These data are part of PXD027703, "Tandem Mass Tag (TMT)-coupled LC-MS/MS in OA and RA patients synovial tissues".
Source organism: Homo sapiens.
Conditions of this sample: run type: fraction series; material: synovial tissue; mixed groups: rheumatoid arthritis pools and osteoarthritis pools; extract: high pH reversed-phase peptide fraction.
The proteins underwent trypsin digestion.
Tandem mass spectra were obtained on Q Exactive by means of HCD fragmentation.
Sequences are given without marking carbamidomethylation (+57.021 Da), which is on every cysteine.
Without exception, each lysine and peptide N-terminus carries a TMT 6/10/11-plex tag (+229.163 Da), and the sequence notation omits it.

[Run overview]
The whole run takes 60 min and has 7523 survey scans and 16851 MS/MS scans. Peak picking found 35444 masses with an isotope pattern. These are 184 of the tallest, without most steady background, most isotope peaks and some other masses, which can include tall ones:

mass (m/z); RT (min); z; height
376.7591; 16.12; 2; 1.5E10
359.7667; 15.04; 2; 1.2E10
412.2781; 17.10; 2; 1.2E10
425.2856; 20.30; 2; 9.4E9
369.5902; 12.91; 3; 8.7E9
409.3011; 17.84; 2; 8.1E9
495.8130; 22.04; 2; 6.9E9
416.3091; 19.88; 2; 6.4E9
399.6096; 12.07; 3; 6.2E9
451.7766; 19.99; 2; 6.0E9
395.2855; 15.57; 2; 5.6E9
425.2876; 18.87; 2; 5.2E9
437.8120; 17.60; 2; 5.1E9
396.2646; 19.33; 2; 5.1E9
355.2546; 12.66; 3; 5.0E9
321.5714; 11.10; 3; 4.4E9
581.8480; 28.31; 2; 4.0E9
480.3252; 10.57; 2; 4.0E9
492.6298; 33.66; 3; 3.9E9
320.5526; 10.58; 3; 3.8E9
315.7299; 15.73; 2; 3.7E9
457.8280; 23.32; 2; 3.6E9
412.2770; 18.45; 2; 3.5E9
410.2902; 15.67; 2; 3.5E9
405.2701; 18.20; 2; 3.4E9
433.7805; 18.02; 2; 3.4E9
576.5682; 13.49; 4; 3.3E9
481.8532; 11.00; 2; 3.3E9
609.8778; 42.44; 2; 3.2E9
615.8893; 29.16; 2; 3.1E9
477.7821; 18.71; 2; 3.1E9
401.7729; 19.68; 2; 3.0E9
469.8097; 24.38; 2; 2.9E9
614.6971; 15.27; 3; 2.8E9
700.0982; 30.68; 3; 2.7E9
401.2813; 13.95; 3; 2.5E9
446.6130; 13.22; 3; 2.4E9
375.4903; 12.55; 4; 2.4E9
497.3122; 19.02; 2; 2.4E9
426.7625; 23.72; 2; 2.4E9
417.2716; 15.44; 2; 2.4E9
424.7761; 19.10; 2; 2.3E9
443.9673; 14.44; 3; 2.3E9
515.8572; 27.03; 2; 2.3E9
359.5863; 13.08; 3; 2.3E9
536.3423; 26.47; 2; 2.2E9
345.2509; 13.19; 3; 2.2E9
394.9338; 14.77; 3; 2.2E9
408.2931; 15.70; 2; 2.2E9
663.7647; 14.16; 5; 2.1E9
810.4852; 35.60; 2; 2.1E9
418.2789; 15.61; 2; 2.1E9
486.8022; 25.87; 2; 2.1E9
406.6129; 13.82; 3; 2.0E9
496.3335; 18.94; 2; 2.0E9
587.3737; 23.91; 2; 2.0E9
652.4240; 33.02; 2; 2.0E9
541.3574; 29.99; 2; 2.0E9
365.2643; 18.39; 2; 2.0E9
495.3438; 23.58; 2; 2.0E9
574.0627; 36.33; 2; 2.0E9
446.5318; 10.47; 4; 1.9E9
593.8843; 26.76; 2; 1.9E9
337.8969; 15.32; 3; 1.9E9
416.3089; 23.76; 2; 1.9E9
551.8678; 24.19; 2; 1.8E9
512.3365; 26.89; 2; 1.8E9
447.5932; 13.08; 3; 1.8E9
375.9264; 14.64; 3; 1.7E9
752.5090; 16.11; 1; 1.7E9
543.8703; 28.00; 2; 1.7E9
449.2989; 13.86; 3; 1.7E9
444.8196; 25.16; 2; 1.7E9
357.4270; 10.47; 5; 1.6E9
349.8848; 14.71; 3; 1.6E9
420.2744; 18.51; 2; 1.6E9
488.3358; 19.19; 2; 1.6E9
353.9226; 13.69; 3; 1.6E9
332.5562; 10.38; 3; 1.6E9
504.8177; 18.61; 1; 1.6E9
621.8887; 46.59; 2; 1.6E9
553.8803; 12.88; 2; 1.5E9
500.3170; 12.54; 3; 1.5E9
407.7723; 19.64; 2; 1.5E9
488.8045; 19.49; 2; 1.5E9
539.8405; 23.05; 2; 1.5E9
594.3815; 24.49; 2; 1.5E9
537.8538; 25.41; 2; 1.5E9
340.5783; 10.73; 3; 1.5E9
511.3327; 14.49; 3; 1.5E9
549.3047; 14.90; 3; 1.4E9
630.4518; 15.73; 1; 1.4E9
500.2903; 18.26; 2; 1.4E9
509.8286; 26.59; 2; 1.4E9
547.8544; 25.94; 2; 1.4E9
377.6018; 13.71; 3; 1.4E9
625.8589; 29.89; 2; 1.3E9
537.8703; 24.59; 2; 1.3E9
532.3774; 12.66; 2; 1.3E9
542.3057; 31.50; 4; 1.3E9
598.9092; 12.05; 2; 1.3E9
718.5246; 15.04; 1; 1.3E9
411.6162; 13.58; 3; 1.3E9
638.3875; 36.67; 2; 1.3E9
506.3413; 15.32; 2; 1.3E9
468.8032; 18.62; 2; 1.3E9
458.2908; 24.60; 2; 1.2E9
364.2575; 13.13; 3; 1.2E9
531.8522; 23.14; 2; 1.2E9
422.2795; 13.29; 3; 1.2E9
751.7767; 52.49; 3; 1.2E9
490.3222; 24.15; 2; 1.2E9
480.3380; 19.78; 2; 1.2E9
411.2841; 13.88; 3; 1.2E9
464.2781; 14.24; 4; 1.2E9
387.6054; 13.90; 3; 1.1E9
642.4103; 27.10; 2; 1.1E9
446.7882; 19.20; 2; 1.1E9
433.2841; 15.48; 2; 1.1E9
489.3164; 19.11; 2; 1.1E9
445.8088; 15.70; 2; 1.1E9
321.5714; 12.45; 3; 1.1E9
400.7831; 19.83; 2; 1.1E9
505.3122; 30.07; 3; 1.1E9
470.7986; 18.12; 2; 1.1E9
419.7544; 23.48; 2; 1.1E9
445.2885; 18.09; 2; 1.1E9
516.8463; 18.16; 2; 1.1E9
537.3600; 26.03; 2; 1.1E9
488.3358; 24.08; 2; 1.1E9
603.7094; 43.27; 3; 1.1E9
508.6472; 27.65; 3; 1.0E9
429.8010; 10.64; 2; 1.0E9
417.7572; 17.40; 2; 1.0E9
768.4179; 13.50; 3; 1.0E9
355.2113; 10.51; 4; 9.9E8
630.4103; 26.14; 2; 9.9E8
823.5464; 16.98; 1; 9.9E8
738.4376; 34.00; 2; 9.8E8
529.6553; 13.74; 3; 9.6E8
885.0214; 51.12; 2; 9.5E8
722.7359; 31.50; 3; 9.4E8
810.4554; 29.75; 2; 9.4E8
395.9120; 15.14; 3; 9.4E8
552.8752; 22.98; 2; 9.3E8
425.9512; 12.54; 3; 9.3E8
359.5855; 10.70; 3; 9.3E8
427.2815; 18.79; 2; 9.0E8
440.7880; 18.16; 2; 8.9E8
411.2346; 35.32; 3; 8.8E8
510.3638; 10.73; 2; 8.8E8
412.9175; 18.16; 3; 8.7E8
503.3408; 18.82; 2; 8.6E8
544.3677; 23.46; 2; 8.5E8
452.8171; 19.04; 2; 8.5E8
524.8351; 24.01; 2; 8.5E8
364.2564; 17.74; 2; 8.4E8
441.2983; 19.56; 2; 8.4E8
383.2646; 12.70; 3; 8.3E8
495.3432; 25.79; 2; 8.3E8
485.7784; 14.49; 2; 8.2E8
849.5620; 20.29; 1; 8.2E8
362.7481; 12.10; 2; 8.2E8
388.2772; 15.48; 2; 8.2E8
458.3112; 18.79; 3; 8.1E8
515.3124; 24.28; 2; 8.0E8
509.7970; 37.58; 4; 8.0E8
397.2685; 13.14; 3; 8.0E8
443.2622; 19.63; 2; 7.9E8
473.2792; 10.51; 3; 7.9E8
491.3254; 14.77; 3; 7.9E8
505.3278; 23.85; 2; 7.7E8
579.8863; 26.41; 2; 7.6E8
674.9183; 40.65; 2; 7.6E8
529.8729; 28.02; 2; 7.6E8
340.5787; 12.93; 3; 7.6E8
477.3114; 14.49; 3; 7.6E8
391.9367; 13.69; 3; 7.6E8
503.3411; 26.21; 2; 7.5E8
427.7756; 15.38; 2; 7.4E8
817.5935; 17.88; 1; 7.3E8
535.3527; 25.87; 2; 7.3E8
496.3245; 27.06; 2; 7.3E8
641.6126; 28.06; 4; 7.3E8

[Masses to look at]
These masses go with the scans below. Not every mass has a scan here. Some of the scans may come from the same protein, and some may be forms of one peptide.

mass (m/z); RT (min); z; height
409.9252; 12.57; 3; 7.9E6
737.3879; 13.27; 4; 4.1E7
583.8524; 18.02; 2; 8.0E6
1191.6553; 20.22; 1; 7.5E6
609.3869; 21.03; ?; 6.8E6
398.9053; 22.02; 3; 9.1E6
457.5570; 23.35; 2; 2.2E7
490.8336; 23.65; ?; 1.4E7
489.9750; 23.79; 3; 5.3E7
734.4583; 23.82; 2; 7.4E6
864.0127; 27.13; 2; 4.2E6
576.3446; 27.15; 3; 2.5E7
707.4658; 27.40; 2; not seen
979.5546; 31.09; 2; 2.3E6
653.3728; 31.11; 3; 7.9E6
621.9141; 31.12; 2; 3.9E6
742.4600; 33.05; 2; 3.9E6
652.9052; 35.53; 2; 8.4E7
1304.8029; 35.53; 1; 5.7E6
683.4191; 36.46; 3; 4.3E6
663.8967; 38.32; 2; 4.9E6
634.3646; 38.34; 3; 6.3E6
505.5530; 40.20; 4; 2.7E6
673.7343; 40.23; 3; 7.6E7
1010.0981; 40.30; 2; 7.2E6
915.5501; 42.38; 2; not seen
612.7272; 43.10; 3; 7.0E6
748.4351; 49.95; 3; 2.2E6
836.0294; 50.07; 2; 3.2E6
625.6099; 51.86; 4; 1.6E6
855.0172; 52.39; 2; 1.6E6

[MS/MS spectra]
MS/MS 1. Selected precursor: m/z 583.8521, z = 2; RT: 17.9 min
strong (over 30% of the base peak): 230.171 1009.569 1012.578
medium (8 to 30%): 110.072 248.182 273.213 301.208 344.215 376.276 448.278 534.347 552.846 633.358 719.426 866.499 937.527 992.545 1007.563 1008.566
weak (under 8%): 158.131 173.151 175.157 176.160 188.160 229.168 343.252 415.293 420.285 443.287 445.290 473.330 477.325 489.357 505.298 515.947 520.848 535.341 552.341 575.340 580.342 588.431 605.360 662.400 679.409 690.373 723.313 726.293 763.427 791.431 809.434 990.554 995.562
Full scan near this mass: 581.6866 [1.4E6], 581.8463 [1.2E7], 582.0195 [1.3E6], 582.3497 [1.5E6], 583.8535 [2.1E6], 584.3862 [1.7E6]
Putative peptide: AFAGNTK 0.70; or AFANGTK 0.05
Source protein: Ephrin type-A receptor 6 (EPHA6, Q9UF33), if the peptide is right
Interpreted peaks (best match): {"y1": 376.276, "y2": 477.325, "y5": 719.426, "y6": 866.499, "b1": 301.208, "b2": 448.278, "b5": 690.373, "b6": 791.431, "a1": 273.213, "a2": 420.285, "a6": 763.427, "p-NH3^2": 575.340, "intact tag": 230.171}

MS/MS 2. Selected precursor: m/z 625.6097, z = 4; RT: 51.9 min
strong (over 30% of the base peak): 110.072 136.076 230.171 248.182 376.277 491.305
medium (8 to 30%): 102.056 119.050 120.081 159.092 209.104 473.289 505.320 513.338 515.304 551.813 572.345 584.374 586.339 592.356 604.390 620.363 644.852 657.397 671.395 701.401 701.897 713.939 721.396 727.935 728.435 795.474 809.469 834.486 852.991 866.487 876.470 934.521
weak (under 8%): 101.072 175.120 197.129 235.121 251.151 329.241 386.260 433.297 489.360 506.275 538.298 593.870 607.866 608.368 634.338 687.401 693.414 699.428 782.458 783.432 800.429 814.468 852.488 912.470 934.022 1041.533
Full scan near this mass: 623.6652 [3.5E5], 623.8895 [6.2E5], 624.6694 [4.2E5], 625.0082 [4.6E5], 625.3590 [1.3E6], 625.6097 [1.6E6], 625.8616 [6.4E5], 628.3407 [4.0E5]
Putative peptide: FEQLELRPVLYNYLDK selected as M+1 0.99
Source protein: Complement C4-B (C4B, P0C0L5) (or a close relative)
Interpreted peaks: {"y1": 376.277, "y2": 491.305, "y3": 604.390, "b3": 634.338, "b5": 876.470, "b9^2": 671.395, "b10^2": 727.935, "b11^2": 809.469, "b12^2": 866.487, "y2-H2O": 473.289, "imm. Q": 101.072, "imm. E": 102.056, "imm. F": 120.081, "imm. Y": 136.076, "intact tag": 230.171, "b10^2 iso1": 728.435}

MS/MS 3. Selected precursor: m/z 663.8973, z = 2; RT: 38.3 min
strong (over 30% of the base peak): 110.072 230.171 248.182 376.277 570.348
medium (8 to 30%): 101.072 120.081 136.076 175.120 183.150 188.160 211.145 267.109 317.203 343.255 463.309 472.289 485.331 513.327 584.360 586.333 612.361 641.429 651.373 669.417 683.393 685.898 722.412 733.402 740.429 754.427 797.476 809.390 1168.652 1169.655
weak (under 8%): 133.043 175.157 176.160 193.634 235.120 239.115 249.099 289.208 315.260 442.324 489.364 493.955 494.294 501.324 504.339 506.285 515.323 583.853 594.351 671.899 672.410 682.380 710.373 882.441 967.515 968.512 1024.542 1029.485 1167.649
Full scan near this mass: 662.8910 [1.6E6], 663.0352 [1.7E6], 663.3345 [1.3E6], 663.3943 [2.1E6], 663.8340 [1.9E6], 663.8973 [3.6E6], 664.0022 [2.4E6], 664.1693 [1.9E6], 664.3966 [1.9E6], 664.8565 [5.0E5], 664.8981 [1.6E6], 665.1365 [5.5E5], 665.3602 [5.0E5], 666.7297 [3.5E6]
Putative peptide: FEGFIQK 0.90
Source protein: Mitochondrial 10-formyltetrahydrofolate dehydrogenase (ALDH1L2, Q3SY69)
Interpreted peaks: {"y1": 376.277, "y2": 504.339, "b2": 506.285, "b4": 710.373, "a4": 682.380, "imm. Q": 101.072, "imm. F": 120.081, "intact tag": 230.171}

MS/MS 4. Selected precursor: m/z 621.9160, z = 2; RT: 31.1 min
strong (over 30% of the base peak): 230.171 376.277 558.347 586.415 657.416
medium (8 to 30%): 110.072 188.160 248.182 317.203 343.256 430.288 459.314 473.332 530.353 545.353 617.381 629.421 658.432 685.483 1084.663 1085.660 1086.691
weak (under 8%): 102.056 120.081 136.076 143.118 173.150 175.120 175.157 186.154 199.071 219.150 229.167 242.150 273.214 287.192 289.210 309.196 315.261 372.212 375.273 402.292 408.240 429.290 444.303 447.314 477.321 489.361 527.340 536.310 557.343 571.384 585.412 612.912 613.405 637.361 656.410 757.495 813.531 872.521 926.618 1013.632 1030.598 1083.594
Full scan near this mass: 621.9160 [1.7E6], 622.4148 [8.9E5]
Putative peptide: SLQVPLK 0.99
Source protein: Complement C4-B (C4B, P0C0L5) (or a close relative)
Interpreted peaks: {"y1": 376.277, "y2": 489.361, "y3": 586.415, "y4": 685.483, "y6": 926.618, "b1": 317.203, "b2": 430.288, "b3": 558.347, "b4": 657.416, "a1": 289.210, "a2": 402.292, "a3": 530.353, "a4": 629.421, "p-H2O^2": 612.912, "p-NH3^2": 613.405, "int. LQ": 242.150, "intact tag": 230.171}

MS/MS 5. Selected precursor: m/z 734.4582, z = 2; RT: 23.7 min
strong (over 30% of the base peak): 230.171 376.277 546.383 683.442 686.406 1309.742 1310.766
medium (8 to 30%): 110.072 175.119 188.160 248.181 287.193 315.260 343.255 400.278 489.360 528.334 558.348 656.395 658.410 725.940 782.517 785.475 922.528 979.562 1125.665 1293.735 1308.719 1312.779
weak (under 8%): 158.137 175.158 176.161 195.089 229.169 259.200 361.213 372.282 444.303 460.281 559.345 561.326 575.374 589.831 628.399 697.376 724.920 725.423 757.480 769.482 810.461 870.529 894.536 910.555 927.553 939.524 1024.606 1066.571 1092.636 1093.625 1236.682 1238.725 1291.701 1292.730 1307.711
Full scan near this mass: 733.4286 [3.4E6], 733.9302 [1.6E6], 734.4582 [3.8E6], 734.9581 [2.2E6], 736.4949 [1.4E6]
Putative peptide: ITNQVHGLK 0.99
Source protein: 26S proteasome non-ATPase regulatory subunit 7 (PSMD7, P51665)
Interpreted peaks: {"y1": 376.277, "y2": 489.360, "y3": 546.383, "y4": 683.442, "y5": 782.517, "y7": 1024.606, "y8": 1125.665, "b1": 343.255, "b2": 444.303, "b3": 558.348, "b4": 686.406, "b5": 785.475, "b6": 922.528, "b7": 979.562, "b8": 1092.636, "a1": 315.260, "a4": 658.410, "a5": 757.480, "a6": 894.536, "p-NH3^2": 725.940, "int. HG": 195.089, "imm. H": 110.072, "intact tag": 230.171}

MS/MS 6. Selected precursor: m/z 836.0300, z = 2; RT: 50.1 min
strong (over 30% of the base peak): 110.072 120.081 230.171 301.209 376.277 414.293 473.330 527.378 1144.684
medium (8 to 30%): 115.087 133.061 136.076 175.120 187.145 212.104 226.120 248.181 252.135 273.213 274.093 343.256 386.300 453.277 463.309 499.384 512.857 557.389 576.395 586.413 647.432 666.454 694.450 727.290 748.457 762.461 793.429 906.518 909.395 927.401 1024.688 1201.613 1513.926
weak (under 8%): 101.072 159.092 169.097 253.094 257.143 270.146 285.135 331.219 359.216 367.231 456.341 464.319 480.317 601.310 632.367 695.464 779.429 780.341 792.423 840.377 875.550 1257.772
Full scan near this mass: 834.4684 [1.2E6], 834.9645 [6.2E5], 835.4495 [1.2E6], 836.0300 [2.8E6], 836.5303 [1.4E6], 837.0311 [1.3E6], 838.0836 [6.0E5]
Putative peptide: ALIPTALDALSK 0.50; or ALLPTALDALSK 0.50
Source protein: Ubiquitin carboxyl-terminal hydrolase 9X (USP9X, Q93008) (or a close relative)
Interpreted peaks (best match): {"y1": 376.277, "y2": 463.309, "y3": 576.395, "y4": 647.432, "y5": 762.461, "y6": 875.550, "y9": 1144.684, "y10": 1257.772, "b1": 301.209, "b2": 414.293, "b3": 527.378, "a1": 273.213, "a2": 386.300, "a3": 499.384, "int. PTA-H2O": 252.135, "int. PTA": 270.146, "intact tag": 230.171}

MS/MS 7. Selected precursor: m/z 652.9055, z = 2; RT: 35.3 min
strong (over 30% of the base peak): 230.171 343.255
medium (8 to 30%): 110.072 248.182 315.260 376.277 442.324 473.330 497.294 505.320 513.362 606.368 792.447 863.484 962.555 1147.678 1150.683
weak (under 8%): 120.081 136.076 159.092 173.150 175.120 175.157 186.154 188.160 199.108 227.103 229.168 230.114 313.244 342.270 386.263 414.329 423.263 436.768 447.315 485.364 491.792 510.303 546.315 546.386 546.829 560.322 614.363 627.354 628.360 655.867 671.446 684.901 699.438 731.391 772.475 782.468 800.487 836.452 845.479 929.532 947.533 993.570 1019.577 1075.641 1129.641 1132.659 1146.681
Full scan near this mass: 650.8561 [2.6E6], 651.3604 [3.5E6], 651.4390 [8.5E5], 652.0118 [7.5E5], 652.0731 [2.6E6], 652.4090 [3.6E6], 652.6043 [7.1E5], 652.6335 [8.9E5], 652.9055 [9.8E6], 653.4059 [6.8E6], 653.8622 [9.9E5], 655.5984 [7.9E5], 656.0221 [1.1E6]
Putative peptide: IVAWTEK 0.99
Source protein: Mast cell carboxypeptidase A (CPA3, P15088)
Interpreted peaks: {"y1": 376.277, "y2": 505.320, "y3": 606.368, "y4": 792.447, "y5": 863.484, "y6": 962.555, "b1": 343.255, "b2": 442.324, "b3": 513.362, "b4": 699.438, "b5": 800.487, "b6": 929.532, "y5-H2O": 845.479, "a1": 315.260, "a2": 414.329, "a3": 485.364, "a4": 671.446, "imm. W": 159.092, "intact tag": 230.171}

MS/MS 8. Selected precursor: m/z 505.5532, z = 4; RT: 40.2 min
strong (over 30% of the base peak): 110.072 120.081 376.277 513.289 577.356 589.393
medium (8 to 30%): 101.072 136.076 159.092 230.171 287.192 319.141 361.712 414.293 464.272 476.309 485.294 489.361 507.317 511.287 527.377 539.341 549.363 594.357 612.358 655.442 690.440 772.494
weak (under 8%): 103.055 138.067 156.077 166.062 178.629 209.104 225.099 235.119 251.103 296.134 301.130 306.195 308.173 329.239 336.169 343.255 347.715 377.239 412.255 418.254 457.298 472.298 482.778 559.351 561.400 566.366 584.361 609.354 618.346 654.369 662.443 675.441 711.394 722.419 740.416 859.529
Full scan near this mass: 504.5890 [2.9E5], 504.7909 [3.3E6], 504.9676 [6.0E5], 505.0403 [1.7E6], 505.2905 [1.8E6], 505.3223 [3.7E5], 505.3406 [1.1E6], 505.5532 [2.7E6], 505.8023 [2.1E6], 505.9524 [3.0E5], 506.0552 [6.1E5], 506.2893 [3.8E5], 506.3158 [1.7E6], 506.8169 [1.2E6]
Putative peptide: GPEVQLVAHSPWLK 0.99
Source protein: Complement C4-B (C4B, P0C0L5) (or a close relative)
Interpreted peaks: {"y1": 376.277, "y2": 489.361, "y3": 675.441, "y4": 772.494, "y5": 859.529, "b1": 287.192, "b3": 513.289, "b4": 612.358, "b5": 740.416, "a3": 485.294, "a4": 584.361, "int. AHS": 296.134, "int. VAH": 308.173, "int. QLVA": 412.255, "imm. Q": 101.072, "imm. H": 110.072, "imm. W": 159.092, "intact tag": 230.171}

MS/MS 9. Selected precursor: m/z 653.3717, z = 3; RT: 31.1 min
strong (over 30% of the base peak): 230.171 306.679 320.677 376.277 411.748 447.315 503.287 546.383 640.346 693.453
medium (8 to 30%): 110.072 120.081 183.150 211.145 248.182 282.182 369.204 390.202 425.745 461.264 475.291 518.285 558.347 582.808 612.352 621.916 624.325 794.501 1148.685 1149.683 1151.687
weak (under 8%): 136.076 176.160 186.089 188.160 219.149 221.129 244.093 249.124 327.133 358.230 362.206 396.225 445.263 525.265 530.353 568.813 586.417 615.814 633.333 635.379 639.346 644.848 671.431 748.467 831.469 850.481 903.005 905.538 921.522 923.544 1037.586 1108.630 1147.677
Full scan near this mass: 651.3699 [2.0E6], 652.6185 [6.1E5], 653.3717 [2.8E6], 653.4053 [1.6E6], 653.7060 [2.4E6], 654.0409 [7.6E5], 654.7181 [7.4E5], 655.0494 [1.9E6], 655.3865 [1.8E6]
Putative peptide: CLHPLANETFVAK 0.99
Source protein: Isoform 1 of Four and a half LIM domains protein 1 (FHL1, Q13642-1) (or a close relative)
Interpreted peaks: {"y1": 376.277, "y2": 447.315, "y3": 546.383, "y4": 693.453, "y5": 794.501, "y6": 923.544, "y7": 1037.586, "y8": 1108.630, "b1": 390.202, "b2": 503.287, "b3": 640.346, "b3^2": 320.677, "b4^2": 369.204, "b5": 850.481, "b5^2": 425.745, "b6": 921.522, "b6^2": 461.264, "b7^2": 518.285, "b8^2": 582.808, "b9^2": 633.333, "y6-H2O": 905.538, "b9-H2O^2": 624.325, "a1": 362.206, "a2": 475.291, "a3": 612.352, "int. PL-CO": 183.150, "int. AN": 186.089, "int. PL": 211.145, "int. TF-CO": 221.129, "int. NE": 244.093, "int. TF": 249.124, "int. PLA": 282.182, "int. PLAN": 396.225, "int. PLANE": 525.265, "imm. H": 110.072, "imm. F": 120.081, "intact tag": 230.171}
Another precursor seems to contribute: GASLLCVK/2 at m/z 653.41, with b2 358.230, b3 445.263, b4 558.347, y3 635.379, b5 671.431, y4 748.467

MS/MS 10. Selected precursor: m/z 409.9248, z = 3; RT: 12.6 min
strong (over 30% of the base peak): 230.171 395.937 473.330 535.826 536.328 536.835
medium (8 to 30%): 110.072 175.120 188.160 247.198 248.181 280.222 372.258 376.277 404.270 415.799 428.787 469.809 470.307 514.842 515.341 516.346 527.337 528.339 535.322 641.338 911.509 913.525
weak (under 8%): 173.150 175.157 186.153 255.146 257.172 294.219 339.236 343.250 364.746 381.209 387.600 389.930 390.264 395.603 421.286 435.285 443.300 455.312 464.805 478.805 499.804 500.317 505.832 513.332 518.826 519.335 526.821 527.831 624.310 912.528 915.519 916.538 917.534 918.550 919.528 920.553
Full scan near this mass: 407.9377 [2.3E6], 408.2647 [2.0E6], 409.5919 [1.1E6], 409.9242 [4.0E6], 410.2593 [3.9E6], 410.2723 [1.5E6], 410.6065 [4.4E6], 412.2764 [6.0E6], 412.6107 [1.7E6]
Putative peptide: KGPSAGPR 0.85
Source protein: Claudin-23 (CLDN23, Q96B33)
Interpreted peaks: {"y1": 175.120, "y7": 641.338, "b1^2": 294.219, "b6^2": 478.805, "b7^2": 527.337, "y2-NH3": 255.146, "y7-NH3": 624.310, "b7-NH3^2": 518.826, "intact tag": 230.171}

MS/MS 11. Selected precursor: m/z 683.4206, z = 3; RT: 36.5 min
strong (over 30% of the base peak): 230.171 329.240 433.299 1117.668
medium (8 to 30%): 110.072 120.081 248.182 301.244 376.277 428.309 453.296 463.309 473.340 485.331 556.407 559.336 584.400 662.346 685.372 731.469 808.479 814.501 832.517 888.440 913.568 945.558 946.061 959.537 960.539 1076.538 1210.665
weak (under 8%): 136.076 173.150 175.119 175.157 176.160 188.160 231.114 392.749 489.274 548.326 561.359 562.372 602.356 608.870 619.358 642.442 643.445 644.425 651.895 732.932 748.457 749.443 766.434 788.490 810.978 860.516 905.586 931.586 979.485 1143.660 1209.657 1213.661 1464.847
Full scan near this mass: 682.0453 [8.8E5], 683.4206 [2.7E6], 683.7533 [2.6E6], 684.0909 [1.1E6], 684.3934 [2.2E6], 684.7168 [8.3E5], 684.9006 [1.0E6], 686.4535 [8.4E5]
Putative peptide: VVGVFTVPDKDGK 0.99
Source protein: Mitochondrial 10-formyltetrahydrofolate dehydrogenase (ALDH1L2, Q3SY69) (or a close relative)
Interpreted peaks: {"y1": 376.277, "y2": 433.299, "y3": 548.326, "y4": 905.586, "y4^2": 453.296, "y6": 1117.668, "y6^2": 559.336, "y7^2": 608.870, "y9": 1464.847, "y9^2": 732.932, "y11^2": 810.978, "y12^2": 860.516, "b1": 329.240, "b2": 428.309, "b3": 485.331, "b4": 584.400, "b5": 731.469, "b6": 832.517, "b7": 931.586, "b9": 1143.660, "b11^2": 808.479, "b6-H2O": 814.501, "b7-H2O": 913.568, "a1": 301.244, "a4": 556.407, "int. PDKD": 685.372, "imm. F": 120.081, "intact tag": 230.171}

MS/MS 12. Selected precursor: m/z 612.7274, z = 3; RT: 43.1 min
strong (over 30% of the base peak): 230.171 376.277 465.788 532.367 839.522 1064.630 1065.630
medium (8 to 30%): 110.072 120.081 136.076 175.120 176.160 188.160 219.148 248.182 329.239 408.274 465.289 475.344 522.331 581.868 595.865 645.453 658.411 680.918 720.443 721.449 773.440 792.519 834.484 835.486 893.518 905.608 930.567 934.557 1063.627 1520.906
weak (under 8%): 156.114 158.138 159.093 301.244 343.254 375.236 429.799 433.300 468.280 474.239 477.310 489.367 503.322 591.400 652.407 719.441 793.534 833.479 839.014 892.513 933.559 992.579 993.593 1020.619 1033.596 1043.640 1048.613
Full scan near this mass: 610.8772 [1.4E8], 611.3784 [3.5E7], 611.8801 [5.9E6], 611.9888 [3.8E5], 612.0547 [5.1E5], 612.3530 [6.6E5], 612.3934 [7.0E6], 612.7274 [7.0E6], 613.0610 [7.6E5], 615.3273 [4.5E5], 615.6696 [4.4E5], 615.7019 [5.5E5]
Putative peptide: LKDDLFLGVK selected as M+1 0.99
Source protein: Histone-lysine N-methyltransferase SMYD1 (SMYD1, Q8NB12)
Interpreted peaks: {"y1": 376.277, "y2": 475.344, "y3": 532.367, "y4": 645.453, "y5": 792.519, "y6": 905.608, "b1": 343.254, "b3^2": 408.274, "b4": 930.567, "b4^2": 465.788, "b5^2": 522.331, "b6^2": 595.865, "b7^2": 652.407, "b8^2": 680.918, "b9-H2O^2": 721.449, "imm. F": 120.081, "intact tag": 230.171}

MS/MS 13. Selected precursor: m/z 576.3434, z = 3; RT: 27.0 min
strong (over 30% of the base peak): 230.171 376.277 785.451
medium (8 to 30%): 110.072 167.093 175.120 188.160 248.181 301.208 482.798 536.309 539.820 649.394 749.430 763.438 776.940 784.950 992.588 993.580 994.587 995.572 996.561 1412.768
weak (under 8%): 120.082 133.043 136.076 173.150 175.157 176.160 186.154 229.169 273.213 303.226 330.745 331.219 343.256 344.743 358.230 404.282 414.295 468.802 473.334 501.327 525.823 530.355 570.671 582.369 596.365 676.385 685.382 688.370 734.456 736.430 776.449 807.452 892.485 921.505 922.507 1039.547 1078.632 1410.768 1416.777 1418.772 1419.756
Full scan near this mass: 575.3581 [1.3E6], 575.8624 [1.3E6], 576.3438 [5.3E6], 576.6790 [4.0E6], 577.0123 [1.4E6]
Putative peptide: TKFENLCK 0.99
Source protein: Heat shock protein HSP 90-alpha (HSP90AA1, P07900) (or a close relative)
Interpreted peaks: {"y1": 376.277, "y2": 536.309, "y3": 649.394, "y4": 763.438, "y5": 892.485, "y6": 1039.547, "b1": 331.219, "b2^2": 344.743, "b4^2": 482.798, "b5": 1078.632, "b5^2": 539.820, "b6^2": 596.365, "b7^2": 676.385, "a1": 303.226, "p-NH3^3": 570.671, "imm. F": 120.082, "imm. C(cam)": 133.043, "intact tag": 230.171}

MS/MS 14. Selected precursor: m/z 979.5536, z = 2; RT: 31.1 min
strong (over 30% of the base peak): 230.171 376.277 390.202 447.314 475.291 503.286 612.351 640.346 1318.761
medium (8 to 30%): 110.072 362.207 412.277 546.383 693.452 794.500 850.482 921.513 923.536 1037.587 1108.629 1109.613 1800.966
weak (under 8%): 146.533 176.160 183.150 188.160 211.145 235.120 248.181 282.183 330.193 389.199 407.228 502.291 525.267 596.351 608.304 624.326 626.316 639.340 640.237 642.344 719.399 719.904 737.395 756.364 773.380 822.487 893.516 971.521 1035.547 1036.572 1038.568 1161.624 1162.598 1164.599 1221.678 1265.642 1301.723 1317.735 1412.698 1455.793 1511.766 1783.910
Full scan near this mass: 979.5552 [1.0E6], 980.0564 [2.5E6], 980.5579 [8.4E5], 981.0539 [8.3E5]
Same neutral mass as scan 9, at another charge and at about the same time. Recurring here: scan 9's y1, y2, y3, y4, y5, y6, y7 and y8.
Putative peptide: CLHPLANETFVAK 0.99
Source protein: Isoform 1 of Four and a half LIM domains protein 1 (FHL1, Q13642-1) (or a close relative)
Interpreted peaks: {"y1": 376.277, "y2": 447.314, "y3": 546.383, "y4": 693.452, "y5": 794.500, "y6": 923.536, "y7": 1037.587, "y8": 1108.629, "y10": 1318.761, "b1": 390.202, "b2": 503.286, "b3": 640.346, "b4": 737.395, "b5": 850.482, "b6": 921.513, "b8": 1164.599, "b9": 1265.642, "y10-NH3": 1301.723, "y11-NH3^2": 719.904, "b9-H2O^2": 624.326, "a1": 362.207, "a2": 475.291, "a3": 612.351, "a5": 822.487, "int. PL-CO": 183.150, "int. PL": 211.145, "int. HP": 235.120, "int. PLA": 282.183, "int. PLANE": 525.267, "int. PLANET": 626.316, "imm. H": 110.072, "intact tag": 230.171}

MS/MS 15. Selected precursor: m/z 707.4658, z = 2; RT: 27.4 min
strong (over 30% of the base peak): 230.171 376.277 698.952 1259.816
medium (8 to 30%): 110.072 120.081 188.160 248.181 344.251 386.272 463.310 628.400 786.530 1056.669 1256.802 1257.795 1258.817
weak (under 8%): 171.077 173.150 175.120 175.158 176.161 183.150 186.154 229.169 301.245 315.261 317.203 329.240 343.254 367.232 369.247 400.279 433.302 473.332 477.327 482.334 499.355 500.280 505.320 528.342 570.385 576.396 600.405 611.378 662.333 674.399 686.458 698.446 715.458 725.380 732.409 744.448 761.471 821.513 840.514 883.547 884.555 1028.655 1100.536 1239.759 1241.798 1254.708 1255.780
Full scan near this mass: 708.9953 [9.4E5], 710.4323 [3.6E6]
Putative peptide: RLEPIISK 0.99
Source protein: Aldehyde oxidase (AOX1, Q06278)
Interpreted peaks: {"y1": 376.277, "y2": 463.310, "y3": 576.396, "y5": 786.530, "y7": 1028.655, "b1": 386.272, "b2": 499.355, "b3": 628.400, "b2-NH3": 482.334, "b3-NH3": 611.378, "b5-NH3": 821.513, "a3": 600.405, "p-NH3^2": 698.952, "intact tag": 230.171}

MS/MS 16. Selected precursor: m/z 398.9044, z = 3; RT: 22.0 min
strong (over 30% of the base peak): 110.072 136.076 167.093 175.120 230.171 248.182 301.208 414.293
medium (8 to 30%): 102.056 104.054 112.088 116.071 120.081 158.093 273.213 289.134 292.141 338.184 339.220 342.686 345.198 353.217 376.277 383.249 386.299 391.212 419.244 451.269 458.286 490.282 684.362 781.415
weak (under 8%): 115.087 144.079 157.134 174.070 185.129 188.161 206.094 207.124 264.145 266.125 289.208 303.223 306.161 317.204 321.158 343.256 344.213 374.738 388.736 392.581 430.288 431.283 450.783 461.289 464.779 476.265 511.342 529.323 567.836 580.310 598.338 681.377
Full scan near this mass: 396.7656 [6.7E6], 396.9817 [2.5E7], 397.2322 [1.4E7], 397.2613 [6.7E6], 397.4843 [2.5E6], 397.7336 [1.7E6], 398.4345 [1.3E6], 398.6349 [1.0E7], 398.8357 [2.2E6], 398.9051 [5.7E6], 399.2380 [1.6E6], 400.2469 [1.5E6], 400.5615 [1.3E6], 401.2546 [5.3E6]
Putative peptide: unknown

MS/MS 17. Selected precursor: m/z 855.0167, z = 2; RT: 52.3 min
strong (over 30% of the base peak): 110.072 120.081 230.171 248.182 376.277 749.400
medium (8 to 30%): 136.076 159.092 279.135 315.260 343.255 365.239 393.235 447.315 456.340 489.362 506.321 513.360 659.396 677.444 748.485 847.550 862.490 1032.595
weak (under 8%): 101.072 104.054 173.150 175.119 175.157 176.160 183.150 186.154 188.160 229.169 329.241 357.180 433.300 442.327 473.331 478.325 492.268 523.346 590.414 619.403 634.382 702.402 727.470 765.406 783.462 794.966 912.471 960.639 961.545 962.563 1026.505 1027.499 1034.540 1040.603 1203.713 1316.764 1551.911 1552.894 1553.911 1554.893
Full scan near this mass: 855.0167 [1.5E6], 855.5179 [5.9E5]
Putative peptide: YIQDIVASTLK 0.99
Source protein: Aldehyde oxidase (AOX1, Q06278)
Interpreted peaks: {"y1": 376.277, "y2": 489.362, "y3": 590.414, "y4": 677.444, "y5": 748.485, "y6": 847.550, "y7": 960.639, "y9": 1203.713, "b1": 393.235, "b2": 506.321, "b3": 634.382, "b4": 749.400, "b5": 862.490, "b6": 961.545, "b7": 1032.595, "a1": 365.239, "a2": 478.325, "int. IQD": 357.180, "imm. Q": 101.072, "imm. Y": 136.076, "intact tag": 230.171}

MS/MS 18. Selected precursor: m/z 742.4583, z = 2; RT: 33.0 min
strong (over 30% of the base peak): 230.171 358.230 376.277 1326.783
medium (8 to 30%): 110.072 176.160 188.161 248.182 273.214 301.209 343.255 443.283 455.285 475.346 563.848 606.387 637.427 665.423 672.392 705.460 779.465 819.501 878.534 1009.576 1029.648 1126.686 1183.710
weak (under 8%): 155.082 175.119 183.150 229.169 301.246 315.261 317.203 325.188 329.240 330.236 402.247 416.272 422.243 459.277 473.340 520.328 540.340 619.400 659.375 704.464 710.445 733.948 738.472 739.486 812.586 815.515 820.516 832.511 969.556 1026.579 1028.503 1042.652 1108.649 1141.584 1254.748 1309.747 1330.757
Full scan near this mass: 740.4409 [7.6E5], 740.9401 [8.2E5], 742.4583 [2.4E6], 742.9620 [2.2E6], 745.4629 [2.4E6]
Putative peptide: AGPPINVMVK 0.99
Source protein: Myosin-binding protein C, fast-type (MYBPC2, Q14324)
Interpreted peaks: {"y1": 376.277, "y2": 475.346, "y3": 606.387, "y4": 705.460, "y5": 819.501, "y7": 1029.648, "y8": 1126.686, "y8^2": 563.848, "y9": 1183.710, "b1": 301.209, "b2": 358.230, "b3": 455.285, "b5": 665.423, "b6": 779.465, "b7": 878.534, "b8": 1009.576, "b9": 1108.649, "a1": 273.214, "a2": 330.236, "a5": 637.427, "p-NH3^2": 733.948, "int. GP": 155.082, "int. PIN": 325.188, "int. PPIN": 422.243, "intact tag": 230.171}

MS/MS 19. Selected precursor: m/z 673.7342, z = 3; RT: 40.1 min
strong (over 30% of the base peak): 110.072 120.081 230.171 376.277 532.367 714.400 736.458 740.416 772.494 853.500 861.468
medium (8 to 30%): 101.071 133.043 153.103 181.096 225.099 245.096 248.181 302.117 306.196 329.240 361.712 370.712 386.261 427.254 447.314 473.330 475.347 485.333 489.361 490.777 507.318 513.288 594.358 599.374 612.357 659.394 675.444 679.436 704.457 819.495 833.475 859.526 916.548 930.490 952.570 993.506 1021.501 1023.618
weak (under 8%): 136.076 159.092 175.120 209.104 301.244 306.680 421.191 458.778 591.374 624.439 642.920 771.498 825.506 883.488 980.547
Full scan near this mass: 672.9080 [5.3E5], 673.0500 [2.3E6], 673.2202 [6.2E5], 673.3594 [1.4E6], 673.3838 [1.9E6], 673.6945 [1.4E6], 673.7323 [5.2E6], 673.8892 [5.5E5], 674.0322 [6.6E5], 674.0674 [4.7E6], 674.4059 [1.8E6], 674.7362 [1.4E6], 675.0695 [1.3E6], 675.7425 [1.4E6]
Same neutral mass as scan 8, in a different charge state and at about the same time. Shared peaks include that scan's b3, b4, b5, y1, y2, y3, y4 and y5.
Putative peptide: GPEVQLVAHSPWLK 0.99
Source protein: Complement C4-B (C4B, P0C0L5) (or a close relative)
Interpreted peaks: {"y1": 376.277, "y2": 489.361, "y3": 675.444, "y4": 772.494, "y5": 859.526, "b3": 513.288, "b4": 612.357, "b5": 740.416, "b6": 853.500, "b7": 952.570, "a6": 825.506, "imm. Q": 101.071, "imm. H": 110.072, "imm. W": 159.092, "intact tag": 230.171}

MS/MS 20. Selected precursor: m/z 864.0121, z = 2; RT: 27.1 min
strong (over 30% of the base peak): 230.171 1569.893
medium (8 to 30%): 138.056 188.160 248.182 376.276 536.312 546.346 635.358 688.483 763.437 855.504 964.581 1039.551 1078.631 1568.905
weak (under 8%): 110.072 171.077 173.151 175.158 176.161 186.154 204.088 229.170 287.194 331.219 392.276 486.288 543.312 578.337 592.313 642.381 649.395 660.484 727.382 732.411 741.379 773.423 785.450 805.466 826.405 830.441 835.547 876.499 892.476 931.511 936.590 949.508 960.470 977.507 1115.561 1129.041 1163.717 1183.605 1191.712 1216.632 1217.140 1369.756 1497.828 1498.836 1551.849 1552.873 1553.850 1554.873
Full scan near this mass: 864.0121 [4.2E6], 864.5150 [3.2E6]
The same neutral mass as scan 13, in a different charge state and at about the same time. Recurring here: scan 13's b1, b5, y1, y2, y3, y4, y5 and y6.
Putative peptide: TKFENLCK 0.99
Source protein: Heat shock protein HSP 90-alpha (HSP90AA1, P07900) (or a close relative)
Interpreted peaks: {"y1": 376.276, "y2": 536.312, "y3": 649.395, "y4": 763.437, "y5": 892.476, "y6": 1039.551, "b1": 331.219, "b2": 688.483, "b3": 835.547, "b4": 964.581, "b5": 1078.631, "b6": 1191.712, "a2": 660.484, "a4": 936.590, "a6": 1163.717, "p-NH3^2": 855.504, "intact tag": 230.171}

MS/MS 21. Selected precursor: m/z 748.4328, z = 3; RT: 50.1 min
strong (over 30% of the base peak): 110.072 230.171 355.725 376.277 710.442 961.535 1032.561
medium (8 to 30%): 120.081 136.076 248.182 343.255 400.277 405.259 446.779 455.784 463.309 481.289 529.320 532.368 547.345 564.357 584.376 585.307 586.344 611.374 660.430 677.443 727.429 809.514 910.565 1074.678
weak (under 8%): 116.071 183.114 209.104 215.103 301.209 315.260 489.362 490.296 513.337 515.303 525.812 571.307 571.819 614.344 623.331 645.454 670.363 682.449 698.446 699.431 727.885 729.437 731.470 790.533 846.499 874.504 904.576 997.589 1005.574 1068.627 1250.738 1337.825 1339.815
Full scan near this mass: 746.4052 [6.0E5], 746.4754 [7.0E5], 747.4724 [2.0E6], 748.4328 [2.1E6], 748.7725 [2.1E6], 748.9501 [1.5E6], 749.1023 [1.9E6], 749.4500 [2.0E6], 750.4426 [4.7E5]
Putative peptide: IFGIADDAHIGNLLTSK 0.99
Source protein: Protein C-mannosyl-transferase DPY19L1 (DPY19L1, Q2PZI1)
Interpreted peaks: {"y1": 376.277, "y2": 463.309, "y3": 564.357, "y4": 677.443, "y5": 790.533, "y6": 904.576, "y8": 1074.678, "b1": 343.255, "b3": 547.345, "b4": 660.430, "b5": 731.470, "b6": 846.499, "b7": 961.535, "b8": 1032.561, "b9^2": 585.307, "b11^2": 670.363, "a1": 315.260, "int. AH": 209.104, "imm. H": 110.072, "imm. F": 120.081, "intact tag": 230.171}

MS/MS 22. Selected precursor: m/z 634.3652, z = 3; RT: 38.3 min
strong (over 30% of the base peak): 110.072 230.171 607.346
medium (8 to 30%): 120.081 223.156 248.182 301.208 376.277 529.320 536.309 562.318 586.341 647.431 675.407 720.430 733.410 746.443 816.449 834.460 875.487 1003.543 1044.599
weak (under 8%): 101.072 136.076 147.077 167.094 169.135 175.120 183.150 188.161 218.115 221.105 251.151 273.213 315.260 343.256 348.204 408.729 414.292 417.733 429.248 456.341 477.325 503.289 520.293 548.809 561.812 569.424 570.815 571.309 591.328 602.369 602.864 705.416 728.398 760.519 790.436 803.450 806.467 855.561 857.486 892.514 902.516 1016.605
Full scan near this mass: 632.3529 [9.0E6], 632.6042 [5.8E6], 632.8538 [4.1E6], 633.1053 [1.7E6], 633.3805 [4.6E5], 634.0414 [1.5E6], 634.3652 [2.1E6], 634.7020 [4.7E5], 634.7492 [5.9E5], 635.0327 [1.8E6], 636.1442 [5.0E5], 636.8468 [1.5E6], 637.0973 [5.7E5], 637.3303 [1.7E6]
Putative peptide: ALN(+0.98)GFTPLHIACK 0.99
Source protein: Ankyrin-1 (ANK1, P16157) (or a close relative)
Interpreted peaks: {"y1": 376.277, "y2": 536.309, "y3": 607.346, "y4": 720.430, "y5": 857.486, "y5^2": 429.248, "b1": 301.208, "b2": 414.292, "b3": 529.320, "b4": 586.341, "b5": 733.410, "b6": 834.460, "b8": 1044.599, "b9^2": 591.328, "b6-H2O": 816.449, "a1": 273.213, "a5": 705.416, "a6": 806.467, "a8": 1016.605, "int. LH-CO": 223.156, "int. LH": 251.151, "int. PLH": 348.204, "imm. H": 110.072, "imm. F": 120.081, "intact tag": 230.171}

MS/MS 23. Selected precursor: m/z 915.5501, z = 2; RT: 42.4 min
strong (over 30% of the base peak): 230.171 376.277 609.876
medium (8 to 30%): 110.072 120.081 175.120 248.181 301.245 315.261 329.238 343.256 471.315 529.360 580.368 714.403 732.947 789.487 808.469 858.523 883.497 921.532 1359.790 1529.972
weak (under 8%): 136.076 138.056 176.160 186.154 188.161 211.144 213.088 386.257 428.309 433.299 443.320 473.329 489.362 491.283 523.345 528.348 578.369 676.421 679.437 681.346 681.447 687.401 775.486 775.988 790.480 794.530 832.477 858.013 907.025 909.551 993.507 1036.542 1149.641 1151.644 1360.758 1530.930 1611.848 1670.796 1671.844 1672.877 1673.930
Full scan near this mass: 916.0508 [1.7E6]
Putative peptide: LQPLLDNQVGFK 0.99
Source protein: Proteasome subunit beta type-1 (PSMB1, P20618)
Interpreted peaks: {"y1": 376.277, "y2": 523.345, "y3": 580.368, "y4": 679.437, "y6": 921.532, "y8": 1149.641, "y10": 1359.790, "b1": 343.256, "b2": 471.315, "b4": 681.447, "b5": 794.530, "b6": 909.551, "b8": 1151.644, "y5-NH3": 790.480, "a1": 315.261, "a2": 443.320, "p-NH3^2": 907.025, "imm. F": 120.081, "intact tag": 230.171}

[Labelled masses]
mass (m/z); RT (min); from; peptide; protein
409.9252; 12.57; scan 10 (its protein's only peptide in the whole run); KGPSAGPR; CLDN23 (rests on one peptide)
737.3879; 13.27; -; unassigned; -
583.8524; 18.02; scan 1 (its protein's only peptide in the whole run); AFAGNTK (uncertain); EPHA6, if the peptide is right (rests on one peptide)
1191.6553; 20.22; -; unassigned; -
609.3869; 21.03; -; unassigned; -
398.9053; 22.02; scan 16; unassigned; -
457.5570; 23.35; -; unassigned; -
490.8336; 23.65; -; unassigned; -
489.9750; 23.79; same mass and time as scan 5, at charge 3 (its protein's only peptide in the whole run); ITNQVHGLK; PSMD7 (rests on one peptide)
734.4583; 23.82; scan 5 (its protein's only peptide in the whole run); ITNQVHGLK; PSMD7 (rests on one peptide)
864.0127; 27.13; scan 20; TKFENLCK; HSP90AA1 (or a close relative)
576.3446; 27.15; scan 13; TKFENLCK; HSP90AA1 (or a close relative)
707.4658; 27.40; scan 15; RLEPIISK; AOX1
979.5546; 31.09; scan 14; CLHPLANETFVAK; FHL1 (or a close relative)
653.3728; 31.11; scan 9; CLHPLANETFVAK; FHL1 (or a close relative)
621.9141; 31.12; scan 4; SLQVPLK; C4B (or a close relative)
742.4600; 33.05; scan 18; AGPPINVMVK; MYBPC2
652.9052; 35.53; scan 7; IVAWTEK; CPA3
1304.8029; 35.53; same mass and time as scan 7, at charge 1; IVAWTEK; CPA3
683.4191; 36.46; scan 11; VVGVFTVPDKDGK; ALDH1L2 (or a close relative)
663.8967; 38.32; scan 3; FEGFIQK; ALDH1L2
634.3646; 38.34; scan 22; ALN(+0.98)GFTPLHIACK; ANK1 (or a close relative)
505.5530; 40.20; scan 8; GPEVQLVAHSPWLK; C4B (or a close relative)
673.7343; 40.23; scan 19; GPEVQLVAHSPWLK; C4B (or a close relative)
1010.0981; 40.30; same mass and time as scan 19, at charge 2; GPEVQLVAHSPWLK; C4B (or a close relative)
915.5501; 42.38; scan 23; LQPLLDNQVGFK; PSMB1
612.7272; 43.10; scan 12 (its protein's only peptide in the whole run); LKDDLFLGVK selected as M+1; SMYD1 (rests on one peptide)
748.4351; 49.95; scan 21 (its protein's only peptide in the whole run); IFGIADDAHIGNLLTSK; DPY19L1 (rests on one peptide)
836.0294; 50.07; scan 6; ALIPTALDALSK (I or L uncertain); USP9X (or a close relative)
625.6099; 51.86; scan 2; FEQLELRPVLYNYLDK selected as M+1; C4B (or a close relative)
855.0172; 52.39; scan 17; YIQDIVASTLK; AOX1

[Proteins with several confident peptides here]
- Scans 2, 4, 8 and 19: 3 peptides of Complement C4-B (C4B, P0C0L5). These scans cover residues 86-92, 105-118 and 846-861 of its 1744 residues. Each could also come from a close relative.
- Scans 3 and 11: 2 peptides of Mitochondrial 10-formyltetrahydrofolate dehydrogenase (ALDH1L2, Q3SY69). These scans cover residues 48-60 and 405-411 of its 923 residues. 1 of the peptides could also come from a close relative.
- Scans 15 and 17: 2 peptides of Aldehyde oxidase (AOX1, Q06278). These scans cover residues 780-790 and 1109-1116 of its 1338 residues.